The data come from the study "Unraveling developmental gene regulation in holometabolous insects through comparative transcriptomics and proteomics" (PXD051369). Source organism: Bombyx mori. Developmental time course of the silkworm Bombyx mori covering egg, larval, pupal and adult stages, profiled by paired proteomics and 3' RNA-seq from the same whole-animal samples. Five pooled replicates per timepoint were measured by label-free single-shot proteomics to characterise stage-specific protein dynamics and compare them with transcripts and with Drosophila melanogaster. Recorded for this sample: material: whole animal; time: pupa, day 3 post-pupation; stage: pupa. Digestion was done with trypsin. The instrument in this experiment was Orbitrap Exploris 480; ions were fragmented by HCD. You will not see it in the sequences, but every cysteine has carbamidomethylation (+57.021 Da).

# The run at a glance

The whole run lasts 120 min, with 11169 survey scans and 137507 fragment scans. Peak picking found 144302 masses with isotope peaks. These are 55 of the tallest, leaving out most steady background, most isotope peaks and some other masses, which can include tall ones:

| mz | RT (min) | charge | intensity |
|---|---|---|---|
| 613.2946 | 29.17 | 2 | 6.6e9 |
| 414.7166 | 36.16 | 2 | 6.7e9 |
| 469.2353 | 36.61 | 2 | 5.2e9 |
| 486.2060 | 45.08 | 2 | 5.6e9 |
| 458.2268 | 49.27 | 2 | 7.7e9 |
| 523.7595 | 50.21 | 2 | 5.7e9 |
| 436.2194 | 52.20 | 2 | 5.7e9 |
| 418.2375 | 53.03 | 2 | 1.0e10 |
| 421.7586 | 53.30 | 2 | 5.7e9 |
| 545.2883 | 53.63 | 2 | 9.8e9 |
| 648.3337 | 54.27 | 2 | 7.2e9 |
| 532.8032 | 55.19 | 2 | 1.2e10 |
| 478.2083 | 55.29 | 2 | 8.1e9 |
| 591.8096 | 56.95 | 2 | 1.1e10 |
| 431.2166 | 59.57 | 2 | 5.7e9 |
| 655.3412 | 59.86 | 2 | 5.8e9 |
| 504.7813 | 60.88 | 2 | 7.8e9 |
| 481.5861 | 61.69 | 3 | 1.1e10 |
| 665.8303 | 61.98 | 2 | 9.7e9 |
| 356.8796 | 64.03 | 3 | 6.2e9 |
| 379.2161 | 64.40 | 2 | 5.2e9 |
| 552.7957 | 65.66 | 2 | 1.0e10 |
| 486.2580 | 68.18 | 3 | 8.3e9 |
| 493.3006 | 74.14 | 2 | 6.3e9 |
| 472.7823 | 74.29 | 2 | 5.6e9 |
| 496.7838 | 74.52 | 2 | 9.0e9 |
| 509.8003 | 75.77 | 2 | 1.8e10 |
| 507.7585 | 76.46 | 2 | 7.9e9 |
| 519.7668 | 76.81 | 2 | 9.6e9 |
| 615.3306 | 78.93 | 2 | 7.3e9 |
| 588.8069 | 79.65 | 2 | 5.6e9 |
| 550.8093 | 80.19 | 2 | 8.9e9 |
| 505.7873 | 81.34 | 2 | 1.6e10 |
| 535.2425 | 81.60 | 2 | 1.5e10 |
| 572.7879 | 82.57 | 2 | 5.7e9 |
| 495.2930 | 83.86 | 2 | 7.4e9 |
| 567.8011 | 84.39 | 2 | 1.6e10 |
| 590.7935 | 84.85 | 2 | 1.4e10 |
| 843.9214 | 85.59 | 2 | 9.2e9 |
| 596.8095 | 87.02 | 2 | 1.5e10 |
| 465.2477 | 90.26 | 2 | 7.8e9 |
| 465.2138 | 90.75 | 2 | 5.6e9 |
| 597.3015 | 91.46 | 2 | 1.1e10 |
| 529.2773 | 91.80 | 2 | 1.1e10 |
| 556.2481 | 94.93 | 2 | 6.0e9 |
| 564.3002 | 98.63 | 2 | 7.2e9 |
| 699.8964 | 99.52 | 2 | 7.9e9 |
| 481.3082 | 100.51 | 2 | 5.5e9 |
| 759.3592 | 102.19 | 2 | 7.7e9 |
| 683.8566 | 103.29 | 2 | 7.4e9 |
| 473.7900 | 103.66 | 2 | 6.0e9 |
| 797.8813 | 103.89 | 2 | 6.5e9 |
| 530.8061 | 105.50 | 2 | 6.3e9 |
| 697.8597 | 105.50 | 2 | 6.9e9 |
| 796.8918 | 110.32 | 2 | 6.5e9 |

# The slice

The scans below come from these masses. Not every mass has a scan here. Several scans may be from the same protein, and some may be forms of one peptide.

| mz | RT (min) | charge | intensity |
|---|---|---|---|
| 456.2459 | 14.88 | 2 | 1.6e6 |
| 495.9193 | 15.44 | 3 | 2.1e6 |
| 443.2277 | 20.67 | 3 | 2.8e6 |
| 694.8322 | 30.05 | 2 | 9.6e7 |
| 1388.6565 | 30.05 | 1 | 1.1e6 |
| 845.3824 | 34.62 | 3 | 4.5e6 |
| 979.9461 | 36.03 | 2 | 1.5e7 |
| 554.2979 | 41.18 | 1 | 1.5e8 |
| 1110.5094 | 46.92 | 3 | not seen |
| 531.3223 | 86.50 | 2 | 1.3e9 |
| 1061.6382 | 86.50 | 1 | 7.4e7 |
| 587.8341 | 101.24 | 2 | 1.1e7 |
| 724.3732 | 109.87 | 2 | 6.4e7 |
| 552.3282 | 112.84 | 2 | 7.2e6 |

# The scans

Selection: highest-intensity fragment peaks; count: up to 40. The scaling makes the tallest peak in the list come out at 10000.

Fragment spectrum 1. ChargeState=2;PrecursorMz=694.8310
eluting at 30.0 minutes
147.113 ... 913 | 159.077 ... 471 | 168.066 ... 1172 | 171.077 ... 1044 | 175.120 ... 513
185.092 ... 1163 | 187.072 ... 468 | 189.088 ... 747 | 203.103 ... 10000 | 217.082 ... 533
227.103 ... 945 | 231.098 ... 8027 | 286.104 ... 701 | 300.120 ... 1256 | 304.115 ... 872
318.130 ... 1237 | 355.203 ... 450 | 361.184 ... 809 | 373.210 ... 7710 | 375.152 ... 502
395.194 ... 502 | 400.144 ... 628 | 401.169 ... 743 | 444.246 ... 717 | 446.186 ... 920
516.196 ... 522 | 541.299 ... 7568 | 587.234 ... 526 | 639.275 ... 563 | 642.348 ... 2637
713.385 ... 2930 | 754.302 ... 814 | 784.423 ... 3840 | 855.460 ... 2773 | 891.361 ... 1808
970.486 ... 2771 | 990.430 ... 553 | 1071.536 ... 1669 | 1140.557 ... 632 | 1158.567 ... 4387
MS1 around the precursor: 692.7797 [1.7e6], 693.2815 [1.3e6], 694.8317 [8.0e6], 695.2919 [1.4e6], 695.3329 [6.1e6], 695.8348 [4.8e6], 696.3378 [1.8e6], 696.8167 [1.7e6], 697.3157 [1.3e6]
Best hit: TESTDAAATPAPEK
Match probability: 0.99
Alternatives: -
Source protein: Enoyl reductase (ER) domain-containing protein (100101183, A0A8R2C9J6)
Labelled peaks: 147.113 = y(1) | 373.210 = y(3) | 444.246 = y(4) | 541.299 = y(5) | 642.348 = y(6) | 713.385 = y(7) | 784.423 = y(8) | 855.460 = y(9) | 970.486 = y(10) | 1071.536 = y(11) | 1158.567 = y(12) | 231.098 = b(2) | 318.130 = b(3) | 1140.557 = y(12)-H2O | 300.120 = b(3)-H2O | 401.169 = b(4)-H2O | 516.196 = b(5)-H2O | 587.234 = b(6)-H2O | 203.103 = a(2) | 159.077 = internal-DA-CO | 171.077 = internal-ST-H2O | 187.072 = internal-DA | 189.088 = internal-ST | 217.082 = internal-ES | 227.103 = internal-PE | 286.104 = internal-STD-H2O | 304.115 = internal-STD | 375.152 = internal-STDA | 395.194 = internal-PAPE

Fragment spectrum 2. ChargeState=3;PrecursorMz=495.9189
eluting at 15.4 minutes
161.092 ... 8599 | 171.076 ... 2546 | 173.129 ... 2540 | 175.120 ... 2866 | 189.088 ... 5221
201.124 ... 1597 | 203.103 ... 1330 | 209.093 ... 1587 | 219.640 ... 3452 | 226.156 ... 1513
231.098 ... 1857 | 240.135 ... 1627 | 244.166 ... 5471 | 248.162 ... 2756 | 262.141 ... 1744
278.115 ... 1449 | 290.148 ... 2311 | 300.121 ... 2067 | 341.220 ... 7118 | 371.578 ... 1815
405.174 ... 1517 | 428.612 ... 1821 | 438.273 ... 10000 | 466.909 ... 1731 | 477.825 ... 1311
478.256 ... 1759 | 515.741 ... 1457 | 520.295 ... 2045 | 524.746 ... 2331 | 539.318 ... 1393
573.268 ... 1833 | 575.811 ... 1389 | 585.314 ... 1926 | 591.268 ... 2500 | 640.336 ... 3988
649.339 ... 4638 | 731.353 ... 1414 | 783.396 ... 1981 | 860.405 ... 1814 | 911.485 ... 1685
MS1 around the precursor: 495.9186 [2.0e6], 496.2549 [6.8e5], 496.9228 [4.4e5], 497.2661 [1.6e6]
Best hit: STEEKKDETPPPK
Match probability: 0.99
Alternatives: -
Source protein: Enoyl reductase (ER) domain-containing protein (100101183, A0A8R2C9J6)
Labelled peaks: 244.166 = y(2) | 341.220 = y(3) | 438.273 = y(4) | 219.640 = y(4)^2+ | 539.318 = y(5) | 783.396 = y(7) | 911.485 = y(8) | 520.295 = y(9)^2+ | 649.339 = y(11)^2+ | 466.909 = y(12)^3+ | 189.088 = b(2) | 524.746 = b(9)^2+ | 573.268 = b(10)^2+ | 226.156 = y(2)-H2O | 575.811 = y(10)-H2O^2+ | 640.336 = y(11)-H2O^2+ | 171.076 = b(2)-H2O | 300.121 = b(3)-H2O | 515.741 = b(9)-H2O^2+ | 161.092 = a(2) | 203.103 = internal-TE-CO | 231.098 = internal-TE

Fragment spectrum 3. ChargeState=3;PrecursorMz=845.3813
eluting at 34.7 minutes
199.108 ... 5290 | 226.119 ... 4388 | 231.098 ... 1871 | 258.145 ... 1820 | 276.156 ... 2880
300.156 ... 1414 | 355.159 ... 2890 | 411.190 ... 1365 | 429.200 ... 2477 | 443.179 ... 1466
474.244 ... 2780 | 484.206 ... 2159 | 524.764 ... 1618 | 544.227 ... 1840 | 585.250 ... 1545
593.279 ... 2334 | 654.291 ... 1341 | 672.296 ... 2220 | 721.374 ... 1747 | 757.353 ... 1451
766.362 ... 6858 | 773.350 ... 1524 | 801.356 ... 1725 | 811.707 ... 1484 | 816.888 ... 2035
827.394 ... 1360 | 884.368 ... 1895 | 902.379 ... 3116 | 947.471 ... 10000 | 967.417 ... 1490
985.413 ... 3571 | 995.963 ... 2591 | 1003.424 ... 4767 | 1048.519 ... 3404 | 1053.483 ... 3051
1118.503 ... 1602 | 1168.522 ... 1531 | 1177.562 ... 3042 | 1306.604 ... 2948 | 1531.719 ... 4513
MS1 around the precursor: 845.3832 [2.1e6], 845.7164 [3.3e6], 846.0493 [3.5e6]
Best hit: TPTEN[Deamidated]GATETPQEETPEKSTEEK
Match probability: 0.95
Alternatives: -
Source protein: Enoyl reductase (ER) domain-containing protein (100101183, A0A8R2C9J6)
Labelled peaks: 276.156 = y(2) | 593.279 = y(5) | 721.374 = y(6) | 947.471 = y(8) | 474.244 = y(8)^2+ | 1048.519 = y(9) | 524.764 = y(9)^2+ | 1177.562 = y(10) | 1306.604 = y(11) | 1531.719 = y(13) | 766.362 = y(13)^2+ | 816.888 = y(14)^2+ | 995.963 = y(18)^2+ | 1053.483 = y(19)^2+ | 1168.522 = y(21)^2+ | 199.108 = b(2) | 300.156 = b(3) | 429.200 = b(4) | 544.227 = b(5) | 902.379 = b(9) | 1003.424 = b(10) | 258.145 = y(2)-H2O | 757.353 = y(13)-H2O^2+ | 411.190 = b(4)-H2O | 884.368 = b(9)-H2O | 985.413 = b(10)-H2O | 226.119 = internal-PQ | 231.098 = internal-TE | 443.179 = internal-PTEN[Deamidated] | 484.206 = internal-PQEE | 585.250 = internal-PQEET

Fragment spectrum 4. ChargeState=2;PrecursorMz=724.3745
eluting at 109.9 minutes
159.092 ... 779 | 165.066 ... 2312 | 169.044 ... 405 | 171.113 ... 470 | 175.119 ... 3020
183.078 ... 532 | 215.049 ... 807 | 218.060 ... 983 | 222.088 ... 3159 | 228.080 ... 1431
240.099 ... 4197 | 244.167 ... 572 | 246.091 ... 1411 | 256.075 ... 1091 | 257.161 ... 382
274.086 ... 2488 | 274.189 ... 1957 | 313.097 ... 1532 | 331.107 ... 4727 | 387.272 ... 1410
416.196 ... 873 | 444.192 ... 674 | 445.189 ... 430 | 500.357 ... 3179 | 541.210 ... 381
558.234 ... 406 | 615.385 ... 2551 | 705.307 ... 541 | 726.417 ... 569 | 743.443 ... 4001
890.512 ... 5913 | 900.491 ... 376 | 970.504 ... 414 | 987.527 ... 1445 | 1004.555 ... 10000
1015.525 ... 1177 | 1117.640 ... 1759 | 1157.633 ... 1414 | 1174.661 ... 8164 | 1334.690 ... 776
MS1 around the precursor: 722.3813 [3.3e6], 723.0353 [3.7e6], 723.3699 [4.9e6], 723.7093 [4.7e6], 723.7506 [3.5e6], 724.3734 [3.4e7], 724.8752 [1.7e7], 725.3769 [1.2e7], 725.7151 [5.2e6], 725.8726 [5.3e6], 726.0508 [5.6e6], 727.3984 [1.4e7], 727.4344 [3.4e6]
Best hit: [Acetyl]-ACGLNFQDLIVR
Match probability: 0.85
Alternatives: another sequence or form [0.15]
Source protein: Enoyl reductase (ER) domain-containing protein (100101183, A0A8R2C9J6)
Labelled peaks: 175.119 = y(1) | 274.189 = y(2) | 387.272 = y(3) | 500.357 = y(4) | 615.385 = y(5) | 743.443 = y(6) | 890.512 = y(7) | 1004.555 = y(8) | 1117.640 = y(9) | 1174.661 = y(10) | 1334.690 = y(11) | 274.086 = b(2) | 331.107 = b(3) | 444.192 = b(4) | 558.234 = b(5) | 705.307 = b(6) | 257.161 = y(2)-NH3 | 726.417 = y(6)-NH3 | 987.527 = y(8)-NH3 | 1157.633 = y(10)-NH3 | 256.075 = b(2)-H2O | 313.097 = b(3)-H2O | 541.210 = b(5)-NH3 | 246.091 = a(2) | 416.196 = a(4) | 171.113 = internal-GL | 218.060 = internal-CG | 445.189 = internal-CGLN

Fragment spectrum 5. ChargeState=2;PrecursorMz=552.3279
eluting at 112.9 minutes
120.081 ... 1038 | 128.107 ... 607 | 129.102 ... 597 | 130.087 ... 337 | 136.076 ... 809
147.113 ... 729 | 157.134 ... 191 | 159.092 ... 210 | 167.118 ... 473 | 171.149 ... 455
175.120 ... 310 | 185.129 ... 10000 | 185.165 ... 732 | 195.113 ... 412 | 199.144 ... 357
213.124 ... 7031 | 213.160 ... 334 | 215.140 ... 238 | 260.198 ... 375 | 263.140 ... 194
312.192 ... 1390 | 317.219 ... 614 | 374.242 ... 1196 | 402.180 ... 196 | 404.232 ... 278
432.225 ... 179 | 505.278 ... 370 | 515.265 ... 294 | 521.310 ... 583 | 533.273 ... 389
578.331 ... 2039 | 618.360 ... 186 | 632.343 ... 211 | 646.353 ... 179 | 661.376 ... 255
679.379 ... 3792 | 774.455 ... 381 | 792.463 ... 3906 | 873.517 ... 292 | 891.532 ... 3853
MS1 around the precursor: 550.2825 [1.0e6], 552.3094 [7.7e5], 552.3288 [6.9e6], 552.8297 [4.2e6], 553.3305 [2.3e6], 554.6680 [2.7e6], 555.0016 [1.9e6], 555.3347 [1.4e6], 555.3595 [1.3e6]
Best hit: [Acetyl]-AVVLTGFGGLK
Match probability: 0.75
Alternatives: another sequence or form [0.25]
Source protein: Enoyl reductase (ER) domain-containing protein (100101183, A0A8R2C9J6), if the peptide is right
Labelled peaks: 147.113 = y(1) | 260.198 = y(2) | 317.219 = y(3) | 374.242 = y(4) | 521.310 = y(5) | 578.331 = y(6) | 679.379 = y(7) | 792.463 = y(8) | 891.532 = y(9) | 213.124 = b(2) | 312.192 = b(3) | 129.102 = y(1)-H2O | 130.087 = y(1)-NH3 | 774.455 = y(8)-H2O | 873.517 = y(9)-H2O | 195.113 = b(2)-H2O | 185.129 = a(2) | 171.149 = internal-VV-CO | 185.165 = internal-VL-CO | 199.144 = internal-VV | 213.160 = internal-VL | 215.140 = internal-LT | 120.081 = F immonium

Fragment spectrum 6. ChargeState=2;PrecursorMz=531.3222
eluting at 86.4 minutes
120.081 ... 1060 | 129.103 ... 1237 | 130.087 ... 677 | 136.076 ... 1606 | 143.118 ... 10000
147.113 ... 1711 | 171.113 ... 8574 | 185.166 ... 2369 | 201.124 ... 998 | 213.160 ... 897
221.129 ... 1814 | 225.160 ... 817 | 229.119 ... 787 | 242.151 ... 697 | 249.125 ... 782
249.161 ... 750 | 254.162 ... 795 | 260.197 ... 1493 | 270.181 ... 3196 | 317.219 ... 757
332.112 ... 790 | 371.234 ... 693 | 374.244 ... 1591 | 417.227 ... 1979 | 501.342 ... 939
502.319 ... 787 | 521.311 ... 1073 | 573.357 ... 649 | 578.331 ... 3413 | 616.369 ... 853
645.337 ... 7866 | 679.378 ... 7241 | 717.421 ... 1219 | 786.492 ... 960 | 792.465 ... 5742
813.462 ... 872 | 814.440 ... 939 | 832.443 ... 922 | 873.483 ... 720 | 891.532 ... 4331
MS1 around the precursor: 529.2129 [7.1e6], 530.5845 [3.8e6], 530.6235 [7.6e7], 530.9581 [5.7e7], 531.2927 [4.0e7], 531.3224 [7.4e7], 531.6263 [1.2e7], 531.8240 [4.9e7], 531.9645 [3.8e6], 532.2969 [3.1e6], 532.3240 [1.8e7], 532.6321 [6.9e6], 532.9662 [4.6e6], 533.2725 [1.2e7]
Best hit: AVVLTGFGGLK
Match probability: 0.99
Alternatives: -
Source protein: Enoyl reductase (ER) domain-containing protein (100101183, A0A8R2C9J6)
Labelled peaks: 147.113 = y(1) | 260.197 = y(2) | 317.219 = y(3) | 374.244 = y(4) | 521.311 = y(5) | 578.331 = y(6) | 679.378 = y(7) | 792.465 = y(8) | 891.532 = y(9) | 171.113 = b(2) | 270.181 = b(3) | 129.103 = y(1)-H2O | 130.087 = y(1)-NH3 | 143.118 = a(2) | 185.166 = internal-VL-CO | 213.160 = internal-VL | 120.081 = F immonium
Likely co-fragmented peptide: RPYLDIDTDLQLK (3+, m/z 530.62): 254.162 = b(2) | 417.227 = b(3) | 501.342 = y(4) | 616.369 = y(5) | 645.337 = b(5) | 832.443 = y(7)

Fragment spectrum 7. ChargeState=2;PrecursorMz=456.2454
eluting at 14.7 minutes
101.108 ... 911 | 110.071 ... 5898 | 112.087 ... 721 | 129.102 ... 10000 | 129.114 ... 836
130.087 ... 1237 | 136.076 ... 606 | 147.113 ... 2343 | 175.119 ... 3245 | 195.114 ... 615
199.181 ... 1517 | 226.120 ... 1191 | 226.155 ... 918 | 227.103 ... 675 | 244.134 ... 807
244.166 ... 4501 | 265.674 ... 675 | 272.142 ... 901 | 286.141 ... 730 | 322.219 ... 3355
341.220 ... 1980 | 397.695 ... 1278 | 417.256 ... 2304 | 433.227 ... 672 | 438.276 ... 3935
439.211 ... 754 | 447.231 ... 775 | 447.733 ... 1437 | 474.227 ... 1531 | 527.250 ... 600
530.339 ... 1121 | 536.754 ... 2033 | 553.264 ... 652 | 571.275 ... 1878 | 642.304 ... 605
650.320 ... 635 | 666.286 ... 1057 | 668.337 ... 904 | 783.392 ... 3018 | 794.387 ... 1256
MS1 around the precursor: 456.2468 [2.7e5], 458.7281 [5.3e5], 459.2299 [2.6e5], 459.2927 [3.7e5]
Against scan 2, this peptide measures about 574.26 Da lighter. The peaks in common include scan 2's y(2), y(3), y(4) and y(7). Moved by the same mass, divided by the ion's charge: scan 2's b(10)^2+ to 286.141 (b(5)^2+ here).
Best hit: KDETPPPK
Match probability: 0.99
Alternatives: -
Source protein: Enoyl reductase (ER) domain-containing protein (100101183, A0A8R2C9J6)
Labelled peaks: 147.113 = y(1) | 244.166 = y(2) | 341.220 = y(3) | 438.276 = y(4) | 783.392 = y(7) | 244.134 = b(2) | 474.227 = b(4) | 571.275 = b(5) | 286.141 = b(5)^2+ | 668.337 = b(6) | 129.102 = y(1)-H2O | 130.087 = y(1)-NH3 | 226.155 = y(2)-H2O | 226.120 = b(2)-H2O | 227.103 = b(2)-NH3 | 553.264 = b(5)-H2O | 650.320 = b(6)-H2O | 101.108 = a(1) | 447.733 = prec-NH3^2+ | 195.114 = internal-PP

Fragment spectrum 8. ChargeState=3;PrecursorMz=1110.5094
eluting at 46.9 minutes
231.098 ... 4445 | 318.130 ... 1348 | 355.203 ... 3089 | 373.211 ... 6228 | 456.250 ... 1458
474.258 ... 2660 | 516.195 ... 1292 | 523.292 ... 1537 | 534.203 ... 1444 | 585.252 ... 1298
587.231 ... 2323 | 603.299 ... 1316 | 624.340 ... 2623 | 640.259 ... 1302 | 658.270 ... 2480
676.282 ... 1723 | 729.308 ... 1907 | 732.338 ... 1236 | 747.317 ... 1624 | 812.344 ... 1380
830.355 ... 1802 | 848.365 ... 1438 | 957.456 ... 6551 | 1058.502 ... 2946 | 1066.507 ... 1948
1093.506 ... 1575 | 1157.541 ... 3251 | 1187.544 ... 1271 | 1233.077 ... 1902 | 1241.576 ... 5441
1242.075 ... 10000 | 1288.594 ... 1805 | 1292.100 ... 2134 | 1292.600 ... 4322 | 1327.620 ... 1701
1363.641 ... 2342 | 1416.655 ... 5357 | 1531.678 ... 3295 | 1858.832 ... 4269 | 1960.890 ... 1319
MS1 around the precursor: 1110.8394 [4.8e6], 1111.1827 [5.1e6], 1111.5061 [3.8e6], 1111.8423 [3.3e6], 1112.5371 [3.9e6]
Compared with scan 1, this peptide measures about 1940.86 Da heavier. The peaks in common include that scan's b(2), b(3) and y(3).
Best hit: TESTDAAATPAPEKTPTEN[Deamidated]GATETPQEETPEK
Match probability: 0.98
Alternatives: -
Source protein: Enoyl reductase (ER) domain-containing protein (100101183, A0A8R2C9J6)
Labelled peaks: 373.211 = y(3) | 474.258 = y(4) | 603.299 = y(5) | 732.338 = y(6) | 957.456 = y(8) | 1058.502 = y(9) | 1187.544 = y(10) | 1288.594 = y(11) | 1416.655 = y(13) | 1531.678 = y(14) | 1858.832 = y(17) | 1157.541 = y(21)^2+ | 1241.576 = y(23)^2+ | 1292.100 = y(24)^2+ | 1327.620 = y(25)^2+ | 231.098 = b(2) | 318.130 = b(3) | 534.203 = b(5) | 676.282 = b(7) | 747.317 = b(8) | 848.365 = b(9) | 355.203 = y(3)-H2O | 456.250 = y(4)-H2O | 1233.077 = y(23)-NH3^2+ | 516.195 = b(5)-H2O | 587.231 = b(6)-H2O | 658.270 = b(7)-H2O | 729.308 = b(8)-H2O | 830.355 = b(9)-H2O | 523.292 = internal-PAPEK | 585.252 = internal-PQEET | 624.340 = internal-PAPEKT | 1242.075 = y(23)^2+ M+1 | 1292.600 = y(24)^2+ M+1

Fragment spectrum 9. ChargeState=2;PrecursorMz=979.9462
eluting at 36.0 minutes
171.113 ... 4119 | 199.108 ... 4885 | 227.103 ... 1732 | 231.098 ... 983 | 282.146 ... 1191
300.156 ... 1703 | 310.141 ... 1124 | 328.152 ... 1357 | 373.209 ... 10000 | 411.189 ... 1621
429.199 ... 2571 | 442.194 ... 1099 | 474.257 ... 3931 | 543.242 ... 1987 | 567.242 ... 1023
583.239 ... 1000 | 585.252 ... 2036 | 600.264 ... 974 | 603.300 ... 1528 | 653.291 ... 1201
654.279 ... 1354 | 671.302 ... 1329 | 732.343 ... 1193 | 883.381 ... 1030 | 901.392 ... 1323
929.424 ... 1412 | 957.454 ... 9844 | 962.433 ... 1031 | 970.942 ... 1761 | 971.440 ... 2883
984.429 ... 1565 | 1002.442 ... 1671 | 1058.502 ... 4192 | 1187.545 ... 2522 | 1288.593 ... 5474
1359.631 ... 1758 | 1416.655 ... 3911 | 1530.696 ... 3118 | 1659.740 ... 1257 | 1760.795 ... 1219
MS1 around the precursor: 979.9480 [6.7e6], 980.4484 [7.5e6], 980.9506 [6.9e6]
Relative to scan 3, this peptide measures about 575.24 Da lighter. Recurring here: that scan's b(2), b(3) and b(4).
Best hit: TPTENGATETPQEETPEK
Match probability: 0.99
Alternatives: -
Source protein: Enoyl reductase (ER) domain-containing protein (100101183, A0A8R2C9J6)
Labelled peaks: 373.209 = y(3) | 474.257 = y(4) | 603.300 = y(5) | 732.343 = y(6) | 957.454 = y(8) | 1058.502 = y(9) | 1187.545 = y(10) | 1288.593 = y(11) | 1359.631 = y(12) | 1416.655 = y(13) | 1530.696 = y(14) | 1659.740 = y(15) | 1760.795 = y(16) | 929.424 = y(17)^2+ | 199.108 = b(2) | 300.156 = b(3) | 429.199 = b(4) | 543.242 = b(5) | 600.264 = b(6) | 671.302 = b(7) | 901.392 = b(9) | 1002.442 = b(10) | 282.146 = b(3)-H2O | 411.189 = b(4)-H2O | 583.239 = b(6)-NH3 | 653.291 = b(7)-H2O | 654.279 = b(7)-NH3 | 883.381 = b(9)-H2O | 984.429 = b(10)-H2O | 171.113 = a(2) | 970.942 = prec-H2O^2+ | 971.440 = prec-NH3^2+ | 227.103 = internal-PE | 231.098 = internal-TE | 310.141 = internal-PTE-H2O | 328.152 = internal-PTE | 442.194 = internal-PTEN | 585.252 = internal-PQEET

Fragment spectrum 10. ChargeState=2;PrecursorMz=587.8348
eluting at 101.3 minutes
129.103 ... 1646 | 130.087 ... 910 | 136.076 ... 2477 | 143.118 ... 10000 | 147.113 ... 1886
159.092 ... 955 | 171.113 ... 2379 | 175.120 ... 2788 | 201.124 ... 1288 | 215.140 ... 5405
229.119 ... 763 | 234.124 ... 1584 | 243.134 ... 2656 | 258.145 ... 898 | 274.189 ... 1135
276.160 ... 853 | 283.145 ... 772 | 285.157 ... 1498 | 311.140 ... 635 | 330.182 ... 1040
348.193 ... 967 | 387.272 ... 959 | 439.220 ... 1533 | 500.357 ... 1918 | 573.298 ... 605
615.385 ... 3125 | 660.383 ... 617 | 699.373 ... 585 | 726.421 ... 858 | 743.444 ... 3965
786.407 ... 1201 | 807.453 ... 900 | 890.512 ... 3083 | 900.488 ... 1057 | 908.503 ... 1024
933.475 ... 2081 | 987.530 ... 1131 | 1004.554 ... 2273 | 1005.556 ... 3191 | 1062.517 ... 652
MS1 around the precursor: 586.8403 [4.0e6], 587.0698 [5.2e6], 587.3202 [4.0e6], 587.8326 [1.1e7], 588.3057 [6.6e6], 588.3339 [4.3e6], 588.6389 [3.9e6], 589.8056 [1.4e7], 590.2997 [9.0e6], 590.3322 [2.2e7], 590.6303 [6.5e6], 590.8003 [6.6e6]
Compared with scan 4, the neutral mass is about 273.08 Da lighter. The peaks in common include that scan's y(1), y(2), y(3), y(4), y(5), y(6), y(7) and y(8). Moved by the same mass: scan 4's b(4) to 171.113 (b(2) here), b(5) to 285.157 (b(3) here).
Best hit: GLNFQDLIVR
Match probability: 0.99
Alternatives: -
Source protein: Enoyl reductase (ER) domain-containing protein (100101183, A0A8R2C9J6)
Labelled peaks: 175.120 = y(1) | 274.189 = y(2) | 387.272 = y(3) | 500.357 = y(4) | 615.385 = y(5) | 743.444 = y(6) | 890.512 = y(7) | 1004.554 = y(8) | 171.113 = b(2) | 285.157 = b(3) | 726.421 = y(6)-NH3 | 987.530 = y(8)-NH3 | 143.118 = a(2) | 201.124 = internal-DL-CO | 229.119 = internal-DL

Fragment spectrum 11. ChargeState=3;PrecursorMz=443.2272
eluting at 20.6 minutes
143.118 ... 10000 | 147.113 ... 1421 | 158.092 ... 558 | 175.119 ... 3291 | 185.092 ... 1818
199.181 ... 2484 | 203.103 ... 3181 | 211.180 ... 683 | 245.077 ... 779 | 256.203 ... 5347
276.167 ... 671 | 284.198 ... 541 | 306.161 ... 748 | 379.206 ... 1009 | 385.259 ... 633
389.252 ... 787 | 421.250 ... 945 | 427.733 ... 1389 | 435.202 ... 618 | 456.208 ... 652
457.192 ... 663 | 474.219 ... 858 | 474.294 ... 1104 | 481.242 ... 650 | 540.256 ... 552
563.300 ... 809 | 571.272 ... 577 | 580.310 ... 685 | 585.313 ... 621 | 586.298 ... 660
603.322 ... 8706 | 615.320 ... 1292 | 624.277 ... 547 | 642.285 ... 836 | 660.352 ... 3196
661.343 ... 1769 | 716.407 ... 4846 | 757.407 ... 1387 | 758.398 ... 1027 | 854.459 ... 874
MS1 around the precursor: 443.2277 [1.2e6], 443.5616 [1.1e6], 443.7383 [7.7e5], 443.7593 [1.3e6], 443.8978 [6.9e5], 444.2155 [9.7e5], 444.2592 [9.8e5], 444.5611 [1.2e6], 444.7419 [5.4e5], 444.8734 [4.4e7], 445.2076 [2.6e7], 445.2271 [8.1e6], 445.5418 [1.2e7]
Relative to scan 7, this peptide measures about 416.18 Da heavier. The peaks in common include that scan's b(4) and b(5). Shifted by that mass: scan 7's y(1) to 563.300 (y(4) here), y(2) to 660.352 (y(5) here), y(3) to 757.407 (y(6) here), y(4) to 854.459 (y(7) here).
Best hit: KDETPPPKEMR
Match probability: 0.99
Alternatives: -
Source protein: Enoyl reductase (ER) domain-containing protein (100101183, A0A8R2C9J6)
Labelled peaks: 175.119 = y(1) | 306.161 = y(2) | 435.202 = y(3) | 563.300 = y(4) | 660.352 = y(5) | 757.407 = y(6) | 379.206 = y(6)^2+ | 854.459 = y(7) | 427.733 = y(7)^2+ | 474.219 = b(4) | 571.272 = b(5) | 158.092 = y(1)-NH3 | 456.208 = b(4)-H2O | 457.192 = b(4)-NH3

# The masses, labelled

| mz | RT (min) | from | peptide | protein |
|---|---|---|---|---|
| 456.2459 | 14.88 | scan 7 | KDETPPPK | Enoyl reductase (ER) domain-containing protein (A0A8R2C9J6) |
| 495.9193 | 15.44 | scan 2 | STEEKKDETPPPK | Enoyl reductase (ER) domain-containing protein (A0A8R2C9J6) |
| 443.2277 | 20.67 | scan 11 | KDETPPPKEMR | Enoyl reductase (ER) domain-containing protein (A0A8R2C9J6) |
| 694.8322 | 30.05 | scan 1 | TESTDAAATPAPEK | Enoyl reductase (ER) domain-containing protein (A0A8R2C9J6) |
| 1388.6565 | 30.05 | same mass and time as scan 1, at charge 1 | TESTDAAATPAPEK | Enoyl reductase (ER) domain-containing protein (A0A8R2C9J6) |
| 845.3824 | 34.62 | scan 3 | TPTEN[Deamidated]GATETPQEETPEKSTEEK | Enoyl reductase (ER) domain-containing protein (A0A8R2C9J6) |
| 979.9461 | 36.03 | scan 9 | TPTENGATETPQEETPEK | Enoyl reductase (ER) domain-containing protein (A0A8R2C9J6) |
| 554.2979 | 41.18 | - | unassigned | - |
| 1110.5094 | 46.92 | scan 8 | TESTDAAATPAPEKTPTEN[Deamidated]GATETPQEETPEK | Enoyl reductase (ER) domain-containing protein (A0A8R2C9J6) |
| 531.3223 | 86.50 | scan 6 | AVVLTGFGGLK | Enoyl reductase (ER) domain-containing protein (A0A8R2C9J6) |
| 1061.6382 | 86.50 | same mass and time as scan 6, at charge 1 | AVVLTGFGGLK | Enoyl reductase (ER) domain-containing protein (A0A8R2C9J6) |
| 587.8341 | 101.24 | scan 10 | GLNFQDLIVR | Enoyl reductase (ER) domain-containing protein (A0A8R2C9J6) |
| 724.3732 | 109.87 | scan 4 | [Acetyl]-ACGLNFQDLIVR | Enoyl reductase (ER) domain-containing protein (A0A8R2C9J6) |
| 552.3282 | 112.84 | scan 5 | [Acetyl]-AVVLTGFGGLK (uncertain) | Enoyl reductase (ER) domain-containing protein (A0A8R2C9J6), if the peptide is right |

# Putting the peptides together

- Scans 1, 2, 3, 4, 6, 7, 8, 9, 10 and 11: 10 peptides of Enoyl reductase (ER) domain-containing protein (100101183, A0A8R2C9J6). These scans cover residues 2-60 and 83-94 of its 460 residues. Scan 5 may belong here too.